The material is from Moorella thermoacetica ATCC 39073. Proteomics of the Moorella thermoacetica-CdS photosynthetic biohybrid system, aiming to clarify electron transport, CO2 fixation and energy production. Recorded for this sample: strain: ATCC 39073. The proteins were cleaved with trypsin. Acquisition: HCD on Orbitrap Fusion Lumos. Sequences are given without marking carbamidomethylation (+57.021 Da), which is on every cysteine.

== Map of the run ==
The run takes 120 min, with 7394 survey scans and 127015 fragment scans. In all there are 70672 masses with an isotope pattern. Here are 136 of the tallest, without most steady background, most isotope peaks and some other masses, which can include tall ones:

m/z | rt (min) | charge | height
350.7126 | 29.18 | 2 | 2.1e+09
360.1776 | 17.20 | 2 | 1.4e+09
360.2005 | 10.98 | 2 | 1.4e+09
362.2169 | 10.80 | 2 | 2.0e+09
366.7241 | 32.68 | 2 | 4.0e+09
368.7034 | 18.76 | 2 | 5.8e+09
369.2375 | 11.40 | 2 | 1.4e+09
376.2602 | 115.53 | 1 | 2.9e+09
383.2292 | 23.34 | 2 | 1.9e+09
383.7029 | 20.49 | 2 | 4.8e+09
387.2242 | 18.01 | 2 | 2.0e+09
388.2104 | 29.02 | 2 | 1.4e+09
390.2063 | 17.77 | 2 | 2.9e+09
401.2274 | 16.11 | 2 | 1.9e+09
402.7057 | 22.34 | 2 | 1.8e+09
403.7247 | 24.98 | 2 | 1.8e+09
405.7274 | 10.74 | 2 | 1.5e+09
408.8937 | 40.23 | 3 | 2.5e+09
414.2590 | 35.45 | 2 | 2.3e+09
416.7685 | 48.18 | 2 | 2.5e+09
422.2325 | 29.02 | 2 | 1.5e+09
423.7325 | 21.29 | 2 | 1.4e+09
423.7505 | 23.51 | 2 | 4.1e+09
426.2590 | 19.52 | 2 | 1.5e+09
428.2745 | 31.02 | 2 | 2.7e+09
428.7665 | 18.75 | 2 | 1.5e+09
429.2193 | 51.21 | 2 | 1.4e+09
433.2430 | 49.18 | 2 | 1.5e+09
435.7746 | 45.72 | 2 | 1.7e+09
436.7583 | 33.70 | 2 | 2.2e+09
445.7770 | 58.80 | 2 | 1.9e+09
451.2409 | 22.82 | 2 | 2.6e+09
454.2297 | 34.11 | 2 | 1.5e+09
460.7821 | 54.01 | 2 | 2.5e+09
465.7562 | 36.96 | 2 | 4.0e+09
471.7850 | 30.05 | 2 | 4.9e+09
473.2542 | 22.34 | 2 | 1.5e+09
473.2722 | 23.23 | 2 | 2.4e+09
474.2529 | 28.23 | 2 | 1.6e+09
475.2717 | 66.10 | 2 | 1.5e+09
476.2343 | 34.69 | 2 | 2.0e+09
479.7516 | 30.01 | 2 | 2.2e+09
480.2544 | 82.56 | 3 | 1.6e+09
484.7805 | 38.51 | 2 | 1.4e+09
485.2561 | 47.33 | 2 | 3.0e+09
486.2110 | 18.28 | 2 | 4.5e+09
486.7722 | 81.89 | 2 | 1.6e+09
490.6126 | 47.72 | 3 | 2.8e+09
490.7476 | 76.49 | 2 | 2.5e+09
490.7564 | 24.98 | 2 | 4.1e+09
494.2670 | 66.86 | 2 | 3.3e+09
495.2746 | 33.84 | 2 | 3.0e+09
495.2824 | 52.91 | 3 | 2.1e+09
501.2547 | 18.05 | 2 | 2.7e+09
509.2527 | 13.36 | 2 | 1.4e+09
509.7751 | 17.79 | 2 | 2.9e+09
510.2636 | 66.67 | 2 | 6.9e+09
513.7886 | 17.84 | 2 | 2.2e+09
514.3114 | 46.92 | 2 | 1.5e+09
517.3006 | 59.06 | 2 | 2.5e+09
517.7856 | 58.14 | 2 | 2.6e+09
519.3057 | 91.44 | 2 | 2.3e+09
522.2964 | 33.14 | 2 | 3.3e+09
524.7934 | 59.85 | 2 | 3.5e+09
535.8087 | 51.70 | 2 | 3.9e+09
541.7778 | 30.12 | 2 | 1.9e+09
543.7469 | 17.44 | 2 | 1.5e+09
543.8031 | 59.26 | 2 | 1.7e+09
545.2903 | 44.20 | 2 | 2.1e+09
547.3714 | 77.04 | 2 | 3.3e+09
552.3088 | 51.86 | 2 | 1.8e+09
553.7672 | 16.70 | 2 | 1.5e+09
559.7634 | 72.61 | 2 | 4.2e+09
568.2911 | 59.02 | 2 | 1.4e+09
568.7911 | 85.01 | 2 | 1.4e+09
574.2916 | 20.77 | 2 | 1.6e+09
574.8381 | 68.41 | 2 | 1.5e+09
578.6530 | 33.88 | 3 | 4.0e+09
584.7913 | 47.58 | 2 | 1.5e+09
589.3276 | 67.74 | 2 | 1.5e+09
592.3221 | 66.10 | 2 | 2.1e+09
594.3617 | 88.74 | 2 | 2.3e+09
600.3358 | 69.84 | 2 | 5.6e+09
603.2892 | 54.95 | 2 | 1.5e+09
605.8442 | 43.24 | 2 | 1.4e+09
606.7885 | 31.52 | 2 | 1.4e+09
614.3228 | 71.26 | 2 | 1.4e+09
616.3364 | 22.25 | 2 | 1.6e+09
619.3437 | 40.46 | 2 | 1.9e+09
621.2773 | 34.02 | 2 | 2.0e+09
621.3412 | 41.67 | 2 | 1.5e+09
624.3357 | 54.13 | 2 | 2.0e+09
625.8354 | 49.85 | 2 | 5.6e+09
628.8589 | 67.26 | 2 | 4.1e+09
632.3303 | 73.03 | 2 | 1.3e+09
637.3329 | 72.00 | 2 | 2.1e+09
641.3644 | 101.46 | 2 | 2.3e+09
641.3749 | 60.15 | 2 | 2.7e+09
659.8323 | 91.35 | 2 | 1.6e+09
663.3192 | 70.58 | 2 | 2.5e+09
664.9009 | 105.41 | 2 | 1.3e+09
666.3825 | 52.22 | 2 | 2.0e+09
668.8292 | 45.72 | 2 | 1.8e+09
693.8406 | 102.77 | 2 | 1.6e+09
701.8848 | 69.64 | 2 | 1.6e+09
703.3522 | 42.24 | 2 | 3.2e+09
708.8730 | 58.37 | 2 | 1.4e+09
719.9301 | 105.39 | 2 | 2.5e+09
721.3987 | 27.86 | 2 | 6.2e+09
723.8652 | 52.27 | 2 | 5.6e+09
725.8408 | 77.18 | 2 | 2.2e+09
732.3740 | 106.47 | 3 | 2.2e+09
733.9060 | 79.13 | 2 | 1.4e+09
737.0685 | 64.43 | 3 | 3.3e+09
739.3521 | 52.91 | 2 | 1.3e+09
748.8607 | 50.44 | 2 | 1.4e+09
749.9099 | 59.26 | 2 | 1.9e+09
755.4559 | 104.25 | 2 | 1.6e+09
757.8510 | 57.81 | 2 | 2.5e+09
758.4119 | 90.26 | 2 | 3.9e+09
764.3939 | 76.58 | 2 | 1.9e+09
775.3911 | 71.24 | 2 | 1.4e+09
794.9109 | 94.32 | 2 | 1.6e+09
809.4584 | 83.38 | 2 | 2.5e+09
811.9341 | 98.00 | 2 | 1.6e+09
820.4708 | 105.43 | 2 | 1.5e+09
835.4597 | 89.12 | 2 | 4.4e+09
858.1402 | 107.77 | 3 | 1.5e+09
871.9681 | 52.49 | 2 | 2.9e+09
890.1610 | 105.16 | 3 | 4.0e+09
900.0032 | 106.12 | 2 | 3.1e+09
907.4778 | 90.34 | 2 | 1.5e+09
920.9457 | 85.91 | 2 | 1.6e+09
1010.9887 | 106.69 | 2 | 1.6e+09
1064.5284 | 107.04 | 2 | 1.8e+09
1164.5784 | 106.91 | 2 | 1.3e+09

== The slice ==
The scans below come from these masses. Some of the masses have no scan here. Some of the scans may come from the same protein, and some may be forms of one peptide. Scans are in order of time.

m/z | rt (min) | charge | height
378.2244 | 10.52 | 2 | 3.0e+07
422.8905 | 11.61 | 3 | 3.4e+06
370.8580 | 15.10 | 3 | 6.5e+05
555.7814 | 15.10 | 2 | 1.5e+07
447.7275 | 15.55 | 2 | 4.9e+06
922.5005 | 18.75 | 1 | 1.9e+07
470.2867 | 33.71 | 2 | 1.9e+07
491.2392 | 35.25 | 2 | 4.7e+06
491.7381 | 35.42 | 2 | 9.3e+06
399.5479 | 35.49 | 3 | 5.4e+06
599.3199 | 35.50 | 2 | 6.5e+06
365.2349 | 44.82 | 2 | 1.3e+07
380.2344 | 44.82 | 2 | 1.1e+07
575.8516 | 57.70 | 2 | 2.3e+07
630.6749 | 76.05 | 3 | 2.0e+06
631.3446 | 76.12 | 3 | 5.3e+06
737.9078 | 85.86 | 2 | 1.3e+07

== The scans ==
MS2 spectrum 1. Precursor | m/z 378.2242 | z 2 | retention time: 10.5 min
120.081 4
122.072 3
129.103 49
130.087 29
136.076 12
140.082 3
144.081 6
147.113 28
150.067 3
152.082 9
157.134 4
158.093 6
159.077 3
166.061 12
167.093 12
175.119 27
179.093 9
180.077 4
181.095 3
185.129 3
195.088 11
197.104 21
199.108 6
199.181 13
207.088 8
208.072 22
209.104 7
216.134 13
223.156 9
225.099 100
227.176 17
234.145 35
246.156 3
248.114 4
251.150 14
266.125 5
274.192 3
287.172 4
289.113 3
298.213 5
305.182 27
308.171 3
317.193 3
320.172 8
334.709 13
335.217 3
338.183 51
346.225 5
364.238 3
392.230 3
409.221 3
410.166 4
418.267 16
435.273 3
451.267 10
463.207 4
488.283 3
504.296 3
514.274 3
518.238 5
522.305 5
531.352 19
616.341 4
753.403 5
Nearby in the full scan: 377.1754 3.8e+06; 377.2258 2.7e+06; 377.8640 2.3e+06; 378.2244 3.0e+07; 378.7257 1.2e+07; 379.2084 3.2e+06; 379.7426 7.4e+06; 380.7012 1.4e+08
Peptide call: SHLLASK (0.99)
Peak identities:
| m/z | ion |
|---|---|
| 147.11 | y1 +K |
| 234.15 | y2 +S |
| 305.18 | y3 +A |
| 418.27 | y4 +L |
| 531.35 | y5 +L |
| 334.71 | y6++ +H |
| 225.10 | b2 +SH |
| 338.18 | b3 +L |
| 451.27 | b4 +L |
| 522.31 | b5 +A |
| 129.10 | y1-H2O |
| 130.09 | y1-NH3 |
| 216.13 | y2-H2O |
| 287.17 | y3-H2O |
| 207.09 | b2-H2O |
| 320.17 | b3-H2O |
| 504.30 | b5-H2O |
| 197.10 | a2 |
| 157.13 | int(LA-CO) |
| 159.08 | int(AS) |
| 185.13 | int(LA) |
| 199.18 | int(LL-CO) |
| 223.16 | int(HL-CO) |
| 227.18 | int(LL) |
| 251.15 | int(HL) |
| 298.21 | int(LLA) |
| 364.24 | int(HLL) |
| 435.27 | int(HLLA) |

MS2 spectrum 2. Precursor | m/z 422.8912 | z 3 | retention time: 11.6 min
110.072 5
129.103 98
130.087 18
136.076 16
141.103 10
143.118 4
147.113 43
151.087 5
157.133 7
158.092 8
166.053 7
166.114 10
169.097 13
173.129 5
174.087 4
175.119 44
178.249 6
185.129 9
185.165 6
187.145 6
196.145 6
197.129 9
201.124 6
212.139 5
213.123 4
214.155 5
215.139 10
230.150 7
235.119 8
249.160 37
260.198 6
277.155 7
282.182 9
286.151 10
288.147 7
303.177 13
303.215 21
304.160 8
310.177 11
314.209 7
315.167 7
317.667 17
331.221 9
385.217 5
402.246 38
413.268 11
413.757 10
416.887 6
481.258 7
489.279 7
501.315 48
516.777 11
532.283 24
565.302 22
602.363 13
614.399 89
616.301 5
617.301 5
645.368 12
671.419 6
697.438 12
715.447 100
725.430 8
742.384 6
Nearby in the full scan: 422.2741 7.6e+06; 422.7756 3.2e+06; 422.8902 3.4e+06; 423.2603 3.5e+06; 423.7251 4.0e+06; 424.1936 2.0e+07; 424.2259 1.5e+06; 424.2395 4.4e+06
Peptide call: HPALVDSTDRR (0.99)
Peak identities:
| m/z | ion |
|---|---|
| 175.12 | y1 +R |
| 331.22 | y2 +R |
| 166.11 | y2++ |
| 317.67 | y5++ +STD |
| 481.26 | y8++ +LVD |
| 516.78 | y9++ +A |
| 565.30 | y10++ +P |
| 235.12 | b2 +HP |
| 158.09 | y1-NH3 |
| 617.30 | y5-NH3 |
| 288.15 | b3-H2O |
| 416.89 | p-H2O+++ |
| 110.07 | imm. H |
Apparently also in the isolation window: KTLVVAGR [z=2] - b2 230.15, y3 303.18, y4 402.25, y5 501.32, y6 614.40, y7 715.45

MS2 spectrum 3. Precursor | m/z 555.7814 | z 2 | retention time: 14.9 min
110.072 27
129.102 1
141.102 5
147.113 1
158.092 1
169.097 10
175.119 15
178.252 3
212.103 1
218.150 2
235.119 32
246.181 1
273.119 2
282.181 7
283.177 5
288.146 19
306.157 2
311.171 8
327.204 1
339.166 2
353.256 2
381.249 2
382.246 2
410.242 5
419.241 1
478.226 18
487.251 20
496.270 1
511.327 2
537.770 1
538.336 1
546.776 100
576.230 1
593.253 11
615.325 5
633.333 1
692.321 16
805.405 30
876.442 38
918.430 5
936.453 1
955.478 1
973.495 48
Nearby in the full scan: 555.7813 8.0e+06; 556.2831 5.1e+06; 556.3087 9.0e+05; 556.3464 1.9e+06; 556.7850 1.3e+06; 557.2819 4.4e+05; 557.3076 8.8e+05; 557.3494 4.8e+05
Relative to scan 2, the neutral mass is about 156.10 Da lighter. Shared peaks include scan 2's b2 and y1. Moved by the same mass, divided by the ion's charge: scan 2's y10++ to 487.25 (y9++ here).
Peptide call: HPALVDSTDR (0.99)
Peak identities:
| m/z | ion |
|---|---|
| 175.12 | y1 +R |
| 478.23 | y4 +STD |
| 593.25 | y5 +D |
| 692.32 | y6 +V |
| 805.41 | y7 +L |
| 876.44 | y8 +A |
| 973.50 | y9 +P |
| 487.25 | y9++ |
| 235.12 | b2 +HP |
| 306.16 | b3 +A |
| 419.24 | b4 +L |
| 633.33 | b6 +VD |
| 158.09 | y1-NH3 |
| 273.12 | y2-NH3 |
| 576.23 | y5-NH3 |
| 955.48 | y9-H2O |
| 288.15 | b3-H2O |
| 615.33 | b6-H2O |
| 918.43 | b9-H2O |
| 546.78 | p-H2O++ |
| 141.10 | int(PA-CO) |
| 169.10 | int(PA) |
| 282.18 | int(PAL) |
| 381.25 | int(PALV) |
| 110.07 | imm. H |

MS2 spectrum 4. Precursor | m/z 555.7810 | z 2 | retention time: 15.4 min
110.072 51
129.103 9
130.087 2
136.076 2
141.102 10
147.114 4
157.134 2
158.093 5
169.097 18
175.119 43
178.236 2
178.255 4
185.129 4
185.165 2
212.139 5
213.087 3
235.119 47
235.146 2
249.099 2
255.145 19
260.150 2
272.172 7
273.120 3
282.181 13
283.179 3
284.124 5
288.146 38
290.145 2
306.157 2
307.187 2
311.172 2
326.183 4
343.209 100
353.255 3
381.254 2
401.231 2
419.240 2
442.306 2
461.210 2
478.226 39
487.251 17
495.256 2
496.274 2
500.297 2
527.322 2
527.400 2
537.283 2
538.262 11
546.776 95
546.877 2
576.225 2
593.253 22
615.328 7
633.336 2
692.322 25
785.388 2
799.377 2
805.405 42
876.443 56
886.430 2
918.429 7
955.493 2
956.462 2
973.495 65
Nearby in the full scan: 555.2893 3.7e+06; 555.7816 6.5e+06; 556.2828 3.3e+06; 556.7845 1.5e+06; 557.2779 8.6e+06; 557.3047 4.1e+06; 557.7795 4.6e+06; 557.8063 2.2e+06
Same precursor as scan 3 and at about the same time. The peaks in common include that scan's y1, y4, y5, y6, y7, y8, y9 and y9++.
Peptide call: HPALVDSTDR (0.99)
Peak identities:
| m/z | ion |
|---|---|
| 175.12 | y1 +R |
| 290.15 | y2 +D |
| 478.23 | y4 +ST |
| 593.25 | y5 +D |
| 692.32 | y6 +V |
| 805.41 | y7 +L |
| 876.44 | y8 +A |
| 973.50 | y9 +P |
| 487.25 | y9++ |
| 235.12 | b2 +HP |
| 306.16 | b3 +A |
| 419.24 | b4 +L |
| 633.34 | b6 +VD |
| 158.09 | y1-NH3 |
| 273.12 | y2-NH3 |
| 576.23 | y5-NH3 |
| 955.49 | y9-H2O |
| 956.46 | y9-NH3 |
| 288.15 | b3-H2O |
| 401.23 | b4-H2O |
| 500.30 | b5-H2O |
| 615.33 | b6-H2O |
| 918.43 | b9-H2O |
| 546.78 | p-H2O++ |
| 141.10 | int(PA-CO) |
| 157.13 | int(AL-CO) |
| 169.10 | int(PA) |
| 185.13 | int(AL) |
| 282.18 | int(PAL) |
| 496.27 | int(PALVD) |
| 110.07 | imm. H |

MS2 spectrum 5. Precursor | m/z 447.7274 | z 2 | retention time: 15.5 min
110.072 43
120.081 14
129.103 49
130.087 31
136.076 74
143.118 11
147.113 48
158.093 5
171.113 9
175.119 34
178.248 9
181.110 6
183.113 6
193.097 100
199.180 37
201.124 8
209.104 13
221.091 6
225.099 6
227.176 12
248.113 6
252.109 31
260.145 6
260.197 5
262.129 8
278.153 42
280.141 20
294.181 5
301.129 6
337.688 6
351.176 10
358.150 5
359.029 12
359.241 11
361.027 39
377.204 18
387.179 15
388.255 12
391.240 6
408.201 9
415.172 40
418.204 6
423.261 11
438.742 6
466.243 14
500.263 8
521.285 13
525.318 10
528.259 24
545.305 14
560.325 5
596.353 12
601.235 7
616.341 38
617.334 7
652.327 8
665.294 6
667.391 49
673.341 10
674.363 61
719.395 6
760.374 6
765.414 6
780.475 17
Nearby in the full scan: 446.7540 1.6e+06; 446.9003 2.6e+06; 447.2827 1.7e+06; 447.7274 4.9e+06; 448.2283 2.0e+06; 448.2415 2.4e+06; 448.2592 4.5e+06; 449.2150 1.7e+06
Peptide call: GYGGHYIK (0.99)
Peak identities:
| m/z | ion |
|---|---|
| 147.11 | y1 +K |
| 260.20 | y2 +I |
| 423.26 | y3 +Y |
| 560.33 | y4 +H |
| 617.33 | y5 +G |
| 674.36 | y6 +G |
| 337.69 | y6++ |
| 221.09 | b2 +GY |
| 129.10 | y1-H2O |
| 130.09 | y1-NH3 |
| 193.10 | a2 |
| 252.11 | int(GGH) |
| 358.15 | int(GHY) |
| 415.17 | int(YGGH) |
| 110.07 | imm. H |
| 136.08 | imm. Y |
Apparently also in the isolation window: ILAAHAGLK [z=2] - b2 227.18, y4 388.26, y5 525.32, y6 596.35, y7 667.39, y8 780.48

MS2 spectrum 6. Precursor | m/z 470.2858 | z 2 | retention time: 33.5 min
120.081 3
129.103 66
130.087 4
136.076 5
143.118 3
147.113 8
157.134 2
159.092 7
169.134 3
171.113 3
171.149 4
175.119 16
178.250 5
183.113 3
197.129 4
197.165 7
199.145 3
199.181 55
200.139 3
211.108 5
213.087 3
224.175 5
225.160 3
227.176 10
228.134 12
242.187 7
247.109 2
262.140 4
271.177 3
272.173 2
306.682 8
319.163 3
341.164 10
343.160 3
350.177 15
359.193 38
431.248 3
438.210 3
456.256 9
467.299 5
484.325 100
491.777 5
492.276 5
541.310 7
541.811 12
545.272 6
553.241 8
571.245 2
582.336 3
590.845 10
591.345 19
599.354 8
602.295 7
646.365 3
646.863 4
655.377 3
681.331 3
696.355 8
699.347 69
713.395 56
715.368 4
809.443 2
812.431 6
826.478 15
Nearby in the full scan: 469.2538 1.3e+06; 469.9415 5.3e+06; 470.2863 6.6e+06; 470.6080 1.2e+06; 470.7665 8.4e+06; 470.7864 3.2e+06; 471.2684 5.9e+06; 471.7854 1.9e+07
Peptide call: IINDPVIR (0.99)
Peak identities:
| m/z | ion |
|---|---|
| 175.12 | y1 +R |
| 484.33 | y4 +PVI |
| 599.35 | y5 +D |
| 713.40 | y6 +N |
| 826.48 | y7 +I |
| 227.18 | b2 +II |
| 271.18 | y2-NH3 |
| 467.30 | y4-NH3 |
| 199.18 | a2 |
| 343.16 | int(IND) |
Apparently also in the isolation window: KLPGWPDK [z=2] - y1 147.11, b2 242.19, y2 262.14, y3 359.19, y4 545.27, y5 602.30, y6 699.35, y7 812.43

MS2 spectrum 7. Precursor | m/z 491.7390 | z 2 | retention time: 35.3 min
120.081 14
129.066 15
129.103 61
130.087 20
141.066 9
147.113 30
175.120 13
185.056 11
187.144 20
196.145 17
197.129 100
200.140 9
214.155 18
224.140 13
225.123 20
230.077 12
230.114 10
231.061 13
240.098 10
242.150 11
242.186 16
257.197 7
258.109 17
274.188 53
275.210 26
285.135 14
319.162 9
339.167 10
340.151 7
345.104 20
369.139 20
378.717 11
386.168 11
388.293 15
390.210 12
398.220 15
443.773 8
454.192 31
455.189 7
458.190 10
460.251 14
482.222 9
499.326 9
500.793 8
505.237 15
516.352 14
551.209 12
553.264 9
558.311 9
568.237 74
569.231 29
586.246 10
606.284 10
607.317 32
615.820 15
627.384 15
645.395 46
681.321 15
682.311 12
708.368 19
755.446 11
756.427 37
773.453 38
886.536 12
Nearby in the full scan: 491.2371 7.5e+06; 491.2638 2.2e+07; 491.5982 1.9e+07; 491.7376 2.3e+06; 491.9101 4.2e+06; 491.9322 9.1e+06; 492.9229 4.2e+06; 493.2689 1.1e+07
Peptide call: DGTTFADVR via the M+1 peak (0.85); or none of these (0.15)
Peak identities:
| m/z | ion |
|---|---|
| 175.12 | y1 +R |
| 274.19 | y2 +V |
| 460.25 | y4 +AD |
| 607.32 | y5 +F |
| 708.37 | y6 +T |
| 120.08 | imm. F |

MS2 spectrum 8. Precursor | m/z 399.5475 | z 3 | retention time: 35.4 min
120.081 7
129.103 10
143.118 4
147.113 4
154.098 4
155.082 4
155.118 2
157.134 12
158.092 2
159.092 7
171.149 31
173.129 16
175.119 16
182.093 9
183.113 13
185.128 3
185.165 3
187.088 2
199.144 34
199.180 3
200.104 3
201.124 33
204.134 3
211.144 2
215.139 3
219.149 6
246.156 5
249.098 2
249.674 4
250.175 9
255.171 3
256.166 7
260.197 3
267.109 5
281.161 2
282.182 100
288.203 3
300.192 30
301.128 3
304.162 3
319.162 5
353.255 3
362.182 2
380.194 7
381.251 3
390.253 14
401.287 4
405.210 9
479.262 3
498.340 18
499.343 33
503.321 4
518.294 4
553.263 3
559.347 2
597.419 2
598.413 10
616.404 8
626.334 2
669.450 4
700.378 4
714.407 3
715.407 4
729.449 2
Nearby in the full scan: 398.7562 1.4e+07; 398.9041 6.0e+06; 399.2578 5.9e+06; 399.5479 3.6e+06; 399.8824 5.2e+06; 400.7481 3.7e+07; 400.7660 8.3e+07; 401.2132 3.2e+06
Peptide call: EHLVAELTER (0.90)
Peak identities:
| m/z | ion |
|---|---|
| 175.12 | y1 +R |
| 304.16 | y2 +E |
| 405.21 | y3 +T |
| 518.29 | y4 +L |
| 267.11 | b2 +EH |
| 380.19 | b3 +L |
| 479.26 | b4 +V |
| 158.09 | y1-NH3 |
| 249.10 | b2-H2O |
| 362.18 | b3-H2O |

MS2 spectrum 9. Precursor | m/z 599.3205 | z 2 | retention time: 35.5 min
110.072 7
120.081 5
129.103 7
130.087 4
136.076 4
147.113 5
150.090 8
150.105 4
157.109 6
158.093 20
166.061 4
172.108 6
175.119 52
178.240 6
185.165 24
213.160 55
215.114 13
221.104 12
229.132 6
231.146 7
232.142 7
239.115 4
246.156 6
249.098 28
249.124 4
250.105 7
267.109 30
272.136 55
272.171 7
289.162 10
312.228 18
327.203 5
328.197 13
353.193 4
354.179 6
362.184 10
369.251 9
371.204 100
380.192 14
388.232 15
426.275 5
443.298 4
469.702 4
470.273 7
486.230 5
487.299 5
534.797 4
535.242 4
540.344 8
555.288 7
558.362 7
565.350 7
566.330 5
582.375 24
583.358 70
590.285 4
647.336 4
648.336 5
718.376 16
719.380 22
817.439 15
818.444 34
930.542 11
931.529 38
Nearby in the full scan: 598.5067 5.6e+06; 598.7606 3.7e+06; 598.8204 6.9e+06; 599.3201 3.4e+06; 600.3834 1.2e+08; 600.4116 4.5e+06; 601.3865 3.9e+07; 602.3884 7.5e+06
Peptide call: EHLVAELTER via the M+1 peak (0.99)
Peak identities:
| m/z | ion |
|---|---|
| 175.12 | y1 +R |
| 647.34 | y5 |
| 718.38 | y6 +A |
| 817.44 | y7 +V |
| 267.11 | b2 +EH |
| 380.19 | b3 +L |
| 157.11 | y1-H2O |
| 158.09 | y1-NH3 |
| 249.10 | b2-H2O |
| 362.18 | b3-H2O |
| 239.12 | a2 |
| 110.07 | imm. H |
| 648.34 | y5 isotope |
| 719.38 | y6 isotope |
| 818.44 | y7 isotope |

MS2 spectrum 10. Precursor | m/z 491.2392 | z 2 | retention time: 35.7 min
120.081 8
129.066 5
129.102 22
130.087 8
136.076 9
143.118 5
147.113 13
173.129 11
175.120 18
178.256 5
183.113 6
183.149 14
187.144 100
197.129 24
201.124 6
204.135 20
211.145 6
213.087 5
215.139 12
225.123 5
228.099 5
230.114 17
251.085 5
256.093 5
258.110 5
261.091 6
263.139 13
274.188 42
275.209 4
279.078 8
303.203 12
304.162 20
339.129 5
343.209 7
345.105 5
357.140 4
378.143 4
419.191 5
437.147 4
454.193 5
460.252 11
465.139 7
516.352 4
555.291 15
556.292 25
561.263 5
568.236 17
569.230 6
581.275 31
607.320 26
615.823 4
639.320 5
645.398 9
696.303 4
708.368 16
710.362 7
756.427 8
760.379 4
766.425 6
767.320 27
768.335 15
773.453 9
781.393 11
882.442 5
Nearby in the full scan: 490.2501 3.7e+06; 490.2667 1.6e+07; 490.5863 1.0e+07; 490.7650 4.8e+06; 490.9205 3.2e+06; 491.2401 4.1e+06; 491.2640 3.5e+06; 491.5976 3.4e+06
Peptide call: DGTTFADVR (0.80); or none of these (0.20)
Peak identities:
| m/z | ion |
|---|---|
| 175.12 | y1 +R |
| 274.19 | y2 +V |
| 460.25 | y4 +AD |
| 607.32 | y5 +F |
| 304.16 | y5++ |
| 708.37 | y6 +T |
| 256.09 | b3-H2O |
| 357.14 | b4-H2O |
| 120.08 | imm. F |

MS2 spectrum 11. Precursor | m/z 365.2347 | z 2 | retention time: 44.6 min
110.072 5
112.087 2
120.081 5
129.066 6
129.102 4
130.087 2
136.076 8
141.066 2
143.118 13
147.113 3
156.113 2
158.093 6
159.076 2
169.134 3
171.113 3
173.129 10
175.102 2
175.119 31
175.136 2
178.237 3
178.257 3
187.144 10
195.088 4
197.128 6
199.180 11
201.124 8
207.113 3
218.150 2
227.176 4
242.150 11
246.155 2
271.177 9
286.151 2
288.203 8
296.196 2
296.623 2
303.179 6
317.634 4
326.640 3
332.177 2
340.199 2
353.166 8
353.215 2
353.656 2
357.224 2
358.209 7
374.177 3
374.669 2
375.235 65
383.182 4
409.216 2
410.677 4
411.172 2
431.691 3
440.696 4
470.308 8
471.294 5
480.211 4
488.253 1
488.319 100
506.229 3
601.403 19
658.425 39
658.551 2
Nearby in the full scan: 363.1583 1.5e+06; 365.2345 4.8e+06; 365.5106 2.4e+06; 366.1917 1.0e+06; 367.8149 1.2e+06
Peptide call: AGLLSIR (0.99)
Peak identities:
| m/z | ion |
|---|---|
| 175.12 | y1 +R |
| 288.20 | y2 +I |
| 375.24 | y3 +S |
| 488.32 | y4 +L |
| 601.40 | y5 +L |
| 658.43 | y6 +G |
| 129.07 | b2 +AG |
| 242.15 | b3 +L |
| 158.09 | y1-NH3 |
| 271.18 | y2-NH3 |
| 357.22 | y3-H2O |
| 358.21 | y3-NH3 |
| 470.31 | y4-H2O |
| 471.29 | y4-NH3 |
| 143.12 | int(GL-CO) |
| 171.11 | int(GL) |
| 173.13 | int(LS-CO) |
| 199.18 | int(LL-CO) |
| 201.12 | int(LS) |
| 227.18 | int(LL) |
| 112.09 | imm. R-NH3 |

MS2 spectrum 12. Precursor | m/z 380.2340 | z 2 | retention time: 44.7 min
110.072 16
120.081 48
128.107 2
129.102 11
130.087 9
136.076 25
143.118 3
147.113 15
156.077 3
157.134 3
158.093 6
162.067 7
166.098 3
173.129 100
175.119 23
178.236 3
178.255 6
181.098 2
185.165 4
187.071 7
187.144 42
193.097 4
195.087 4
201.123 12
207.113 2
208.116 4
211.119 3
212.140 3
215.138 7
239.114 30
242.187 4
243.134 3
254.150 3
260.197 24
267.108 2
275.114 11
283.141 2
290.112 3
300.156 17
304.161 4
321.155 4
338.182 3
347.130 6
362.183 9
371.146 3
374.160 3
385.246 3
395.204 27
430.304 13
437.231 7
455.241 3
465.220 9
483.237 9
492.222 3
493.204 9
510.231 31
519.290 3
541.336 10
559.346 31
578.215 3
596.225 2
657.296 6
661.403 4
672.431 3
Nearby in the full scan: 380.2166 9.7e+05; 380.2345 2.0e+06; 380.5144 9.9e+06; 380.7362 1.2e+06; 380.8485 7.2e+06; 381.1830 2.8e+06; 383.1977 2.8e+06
Peptide call: SLEGILK (0.98)
Peak identities:
| m/z | ion |
|---|---|
| 147.11 | y1 +K |
| 260.20 | y2 +L |
| 430.30 | y4 +GI |
| 559.35 | y5 +E |
| 672.43 | y6 +L |
| 201.12 | b2 +SL |
| 129.10 | y1-H2O |
| 130.09 | y1-NH3 |
| 242.19 | y2-H2O |
| 541.34 | y5-H2O |
| 173.13 | a2 |
| 300.16 | int(LEG) |

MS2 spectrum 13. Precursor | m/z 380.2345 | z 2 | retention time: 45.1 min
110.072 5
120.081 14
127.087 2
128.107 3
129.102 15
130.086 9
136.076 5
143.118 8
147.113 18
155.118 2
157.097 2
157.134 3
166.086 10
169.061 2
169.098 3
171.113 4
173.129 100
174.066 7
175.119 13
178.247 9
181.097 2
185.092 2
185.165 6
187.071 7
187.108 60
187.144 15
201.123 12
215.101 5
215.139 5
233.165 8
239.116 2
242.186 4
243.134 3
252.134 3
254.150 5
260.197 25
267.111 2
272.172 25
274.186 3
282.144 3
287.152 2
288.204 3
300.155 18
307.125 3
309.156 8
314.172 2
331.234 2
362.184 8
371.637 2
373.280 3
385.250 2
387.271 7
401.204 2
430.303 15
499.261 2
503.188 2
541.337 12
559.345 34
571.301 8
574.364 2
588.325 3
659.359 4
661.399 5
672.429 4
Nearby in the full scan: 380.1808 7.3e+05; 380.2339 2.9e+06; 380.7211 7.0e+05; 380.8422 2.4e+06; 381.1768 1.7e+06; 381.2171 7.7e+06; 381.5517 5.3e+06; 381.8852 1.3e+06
The same precursor as scan 12 and at about the same time. Shared peaks include that scan's b2, y1, y2, y4, y5 and y6.
Peptide call: SLEGILK (0.99)
Peak identities:
| m/z | ion |
|---|---|
| 147.11 | y1 +K |
| 260.20 | y2 +L |
| 373.28 | y3 +I |
| 430.30 | y4 +G |
| 559.35 | y5 +E |
| 672.43 | y6 +L |
| 201.12 | b2 +SL |
| 129.10 | y1-H2O |
| 130.09 | y1-NH3 |
| 242.19 | y2-H2O |
| 541.34 | y5-H2O |
| 173.13 | a2 |
| 282.14 | int(LEG-H2O) |
| 300.16 | int(LEG) |

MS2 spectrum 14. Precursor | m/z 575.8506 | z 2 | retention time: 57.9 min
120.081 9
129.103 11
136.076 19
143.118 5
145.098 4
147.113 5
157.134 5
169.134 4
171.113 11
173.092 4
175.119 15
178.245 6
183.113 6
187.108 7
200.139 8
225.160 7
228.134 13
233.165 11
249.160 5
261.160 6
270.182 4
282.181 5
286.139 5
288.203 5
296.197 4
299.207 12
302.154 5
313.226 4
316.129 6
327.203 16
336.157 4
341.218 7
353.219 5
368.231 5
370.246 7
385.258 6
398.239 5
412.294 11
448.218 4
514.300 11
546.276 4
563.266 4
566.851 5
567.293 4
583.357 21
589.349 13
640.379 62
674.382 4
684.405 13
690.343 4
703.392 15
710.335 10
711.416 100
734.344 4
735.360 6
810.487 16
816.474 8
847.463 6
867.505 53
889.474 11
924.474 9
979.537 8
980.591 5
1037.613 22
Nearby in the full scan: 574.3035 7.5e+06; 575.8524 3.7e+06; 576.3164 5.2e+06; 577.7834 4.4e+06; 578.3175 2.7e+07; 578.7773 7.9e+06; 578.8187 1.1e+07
Peptide call: IGLGVAGPTPLR (0.99)
Peak identities:
| m/z | ion |
|---|---|
| 175.12 | y1 +R |
| 288.20 | y2 +L |
| 385.26 | y3 +P |
| 583.36 | y5 +PT |
| 640.38 | y6 +G |
| 711.42 | y7 +A |
| 810.49 | y8 +V |
| 867.51 | y9 +G |
| 980.59 | y10 +L |
| 1037.61 | y11 +G |
| 171.11 | b2 +IG |
| 341.22 | b4 +LG |
| 368.23 | y3-NH3 |
| 143.12 | a2 |
| 313.23 | a4 |
| 566.85 | p-H2O++ |
| 228.13 | int(GLG) |
| 270.18 | int(LGV) |
| 327.20 | int(GLGV) |

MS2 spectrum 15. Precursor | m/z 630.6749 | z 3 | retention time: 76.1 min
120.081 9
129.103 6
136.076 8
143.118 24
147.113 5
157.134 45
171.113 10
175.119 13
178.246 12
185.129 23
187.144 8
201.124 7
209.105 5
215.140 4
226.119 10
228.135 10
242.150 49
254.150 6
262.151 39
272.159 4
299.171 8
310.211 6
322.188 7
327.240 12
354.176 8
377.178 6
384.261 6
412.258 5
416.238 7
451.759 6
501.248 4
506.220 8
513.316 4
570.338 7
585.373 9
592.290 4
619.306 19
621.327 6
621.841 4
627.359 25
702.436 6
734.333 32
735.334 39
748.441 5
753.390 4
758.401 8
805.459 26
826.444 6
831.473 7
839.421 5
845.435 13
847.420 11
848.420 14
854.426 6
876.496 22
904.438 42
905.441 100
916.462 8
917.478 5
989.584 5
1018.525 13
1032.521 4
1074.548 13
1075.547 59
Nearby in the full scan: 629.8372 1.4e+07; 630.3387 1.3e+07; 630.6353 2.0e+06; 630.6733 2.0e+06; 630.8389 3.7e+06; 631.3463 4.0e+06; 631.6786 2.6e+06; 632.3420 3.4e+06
Peptide call: AHIPVLAEAAASMGGPQIR via the M+1 peak (0.90)
Peak identities:
| m/z | ion |
|---|---|
| 175.12 | y1 +R |
| 513.32 | y4 +PQI |
| 570.34 | y5 +G |
| 627.36 | y6 +G |
| 758.40 | y7 +M |
| 845.44 | y8 +S |
| 916.46 | y9 +A |
| 209.11 | b2 +AH |
| 322.19 | b3 +I |
| 702.44 | b7 |
| 831.47 | b8 +E |
| 416.24 | b8++ |
| 451.76 | b9++ +A |

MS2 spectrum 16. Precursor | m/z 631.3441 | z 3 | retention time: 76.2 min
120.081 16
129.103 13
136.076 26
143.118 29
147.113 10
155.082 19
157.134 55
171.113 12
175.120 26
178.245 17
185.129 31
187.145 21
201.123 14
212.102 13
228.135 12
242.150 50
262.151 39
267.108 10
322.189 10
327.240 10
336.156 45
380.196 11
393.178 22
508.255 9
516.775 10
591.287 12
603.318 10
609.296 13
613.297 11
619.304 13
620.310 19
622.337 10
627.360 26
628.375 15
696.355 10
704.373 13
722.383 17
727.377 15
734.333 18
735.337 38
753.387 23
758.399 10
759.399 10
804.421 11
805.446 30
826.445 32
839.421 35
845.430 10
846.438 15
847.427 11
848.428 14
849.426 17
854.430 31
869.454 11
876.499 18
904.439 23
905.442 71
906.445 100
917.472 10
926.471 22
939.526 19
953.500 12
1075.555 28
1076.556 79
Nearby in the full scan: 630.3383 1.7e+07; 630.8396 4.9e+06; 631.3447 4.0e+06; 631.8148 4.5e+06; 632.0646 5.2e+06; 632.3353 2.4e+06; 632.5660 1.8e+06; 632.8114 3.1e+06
Peptide call: AHIPVLAEAAASMGGPQIR via the M+3 peak (0.65); or none of these (0.35)
Peak identities:
| m/z | ion |
|---|---|
| 175.12 | y1 +R |
| 627.36 | y6 |
| 758.40 | y7 +M |
| 845.43 | y8 +S |
| 322.19 | b3 +AHI |
| 727.38 | y15-NH3++ |
| 759.40 | y7 isotope |
| 846.44 | y8 isotope |

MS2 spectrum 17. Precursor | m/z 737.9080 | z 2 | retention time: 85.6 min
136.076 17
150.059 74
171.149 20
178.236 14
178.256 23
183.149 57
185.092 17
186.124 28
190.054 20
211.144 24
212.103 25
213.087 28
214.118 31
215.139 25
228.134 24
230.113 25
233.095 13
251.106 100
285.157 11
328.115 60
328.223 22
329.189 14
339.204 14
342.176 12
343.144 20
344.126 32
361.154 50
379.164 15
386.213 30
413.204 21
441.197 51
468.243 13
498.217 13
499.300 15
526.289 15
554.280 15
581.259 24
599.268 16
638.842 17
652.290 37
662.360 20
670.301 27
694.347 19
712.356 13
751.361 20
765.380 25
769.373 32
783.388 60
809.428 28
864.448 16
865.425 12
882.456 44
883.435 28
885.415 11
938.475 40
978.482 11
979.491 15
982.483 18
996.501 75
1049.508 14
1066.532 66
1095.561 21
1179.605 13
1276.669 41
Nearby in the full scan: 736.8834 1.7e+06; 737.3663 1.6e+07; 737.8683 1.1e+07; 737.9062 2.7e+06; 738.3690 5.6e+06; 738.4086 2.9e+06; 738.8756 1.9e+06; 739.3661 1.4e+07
Peptide call: VVPIQEFYLGPGR (0.99)
Peak identities:
| m/z | ion |
|---|---|
| 329.19 | y3 +PGR |
| 386.21 | y4 +G |
| 499.30 | y5 +L |
| 662.36 | y6 +Y |
| 809.43 | y7 +F |
| 938.48 | y8 +E |
| 1066.53 | y9 +Q |
| 1179.61 | y10 +I |
| 1276.67 | y11 +P |
| 638.84 | y11++ |
| 1049.51 | y9-NH3 |
| 171.15 | a2 |
| 136.08 | imm. Y |

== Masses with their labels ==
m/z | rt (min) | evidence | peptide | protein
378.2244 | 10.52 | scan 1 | SHLLASK | rpmI
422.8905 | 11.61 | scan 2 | HPALVDSTDRR | rpmI
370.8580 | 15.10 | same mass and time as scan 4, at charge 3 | HPALVDSTDR | rpmI
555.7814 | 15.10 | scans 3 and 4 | HPALVDSTDR | rpmI
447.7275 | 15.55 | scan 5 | GYGGHYIK | Xanthine dehydrogenase, FAD binding subunit (Q2RH32)
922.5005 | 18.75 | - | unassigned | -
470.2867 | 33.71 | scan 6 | IINDPVIR | Xanthine dehydrogenase, FAD binding subunit (Q2RH32)
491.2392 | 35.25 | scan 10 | DGTTFADVR (uncertain) | Xanthine dehydrogenase, FAD binding subunit (Q2RH32), if the peptide is right
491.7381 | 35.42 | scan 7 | DGTTFADVR via the M+1 peak | Xanthine dehydrogenase, FAD binding subunit (Q2RH32)
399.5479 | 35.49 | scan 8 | EHLVAELTER | Xanthine dehydrogenase, FAD binding subunit (Q2RH32)
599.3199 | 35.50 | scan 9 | EHLVAELTER via the M+1 peak | Xanthine dehydrogenase, FAD binding subunit (Q2RH32)
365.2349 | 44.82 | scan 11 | AGLLSIR | Xanthine dehydrogenase, FAD binding subunit (Q2RH32)
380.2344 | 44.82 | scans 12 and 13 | SLEGILK | Xanthine dehydrogenase, FAD binding subunit (Q2RH32)
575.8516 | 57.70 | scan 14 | IGLGVAGPTPLR | Xanthine dehydrogenase, FAD binding subunit (Q2RH32)
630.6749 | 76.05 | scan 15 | AHIPVLAEAAASMGGPQIR via the M+1 peak | Xanthine dehydrogenase, FAD binding subunit (Q2RH32)
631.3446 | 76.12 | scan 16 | AHIPVLAEAAASMGGPQIR via the M+3 peak (uncertain) | Xanthine dehydrogenase, FAD binding subunit (Q2RH32), if the peptide is right
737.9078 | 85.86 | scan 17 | VVPIQEFYLGPGR | Xanthine dehydrogenase, FAD binding subunit (Q2RH32)

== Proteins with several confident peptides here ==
- Scans 1, 2, 3 and 4: 3 peptides of Large ribosomal subunit protein bL35 (rpmI, Q2RHN1). These scans cover residues 30-36 and 46-56 of its 66 residues.
- Scans 5, 6, 7, 8, 9, 11, 12, 13, 14, 15 and 17: 9 peptides of Xanthine dehydrogenase, FAD binding subunit (Moth_1959, Q2RH32). These scans cover residues 47-53, 57-63, 80-106, 145-157, 178-185, 207-227 and 270-279 of its 294 residues. Scans 10 and 16 may belong here too.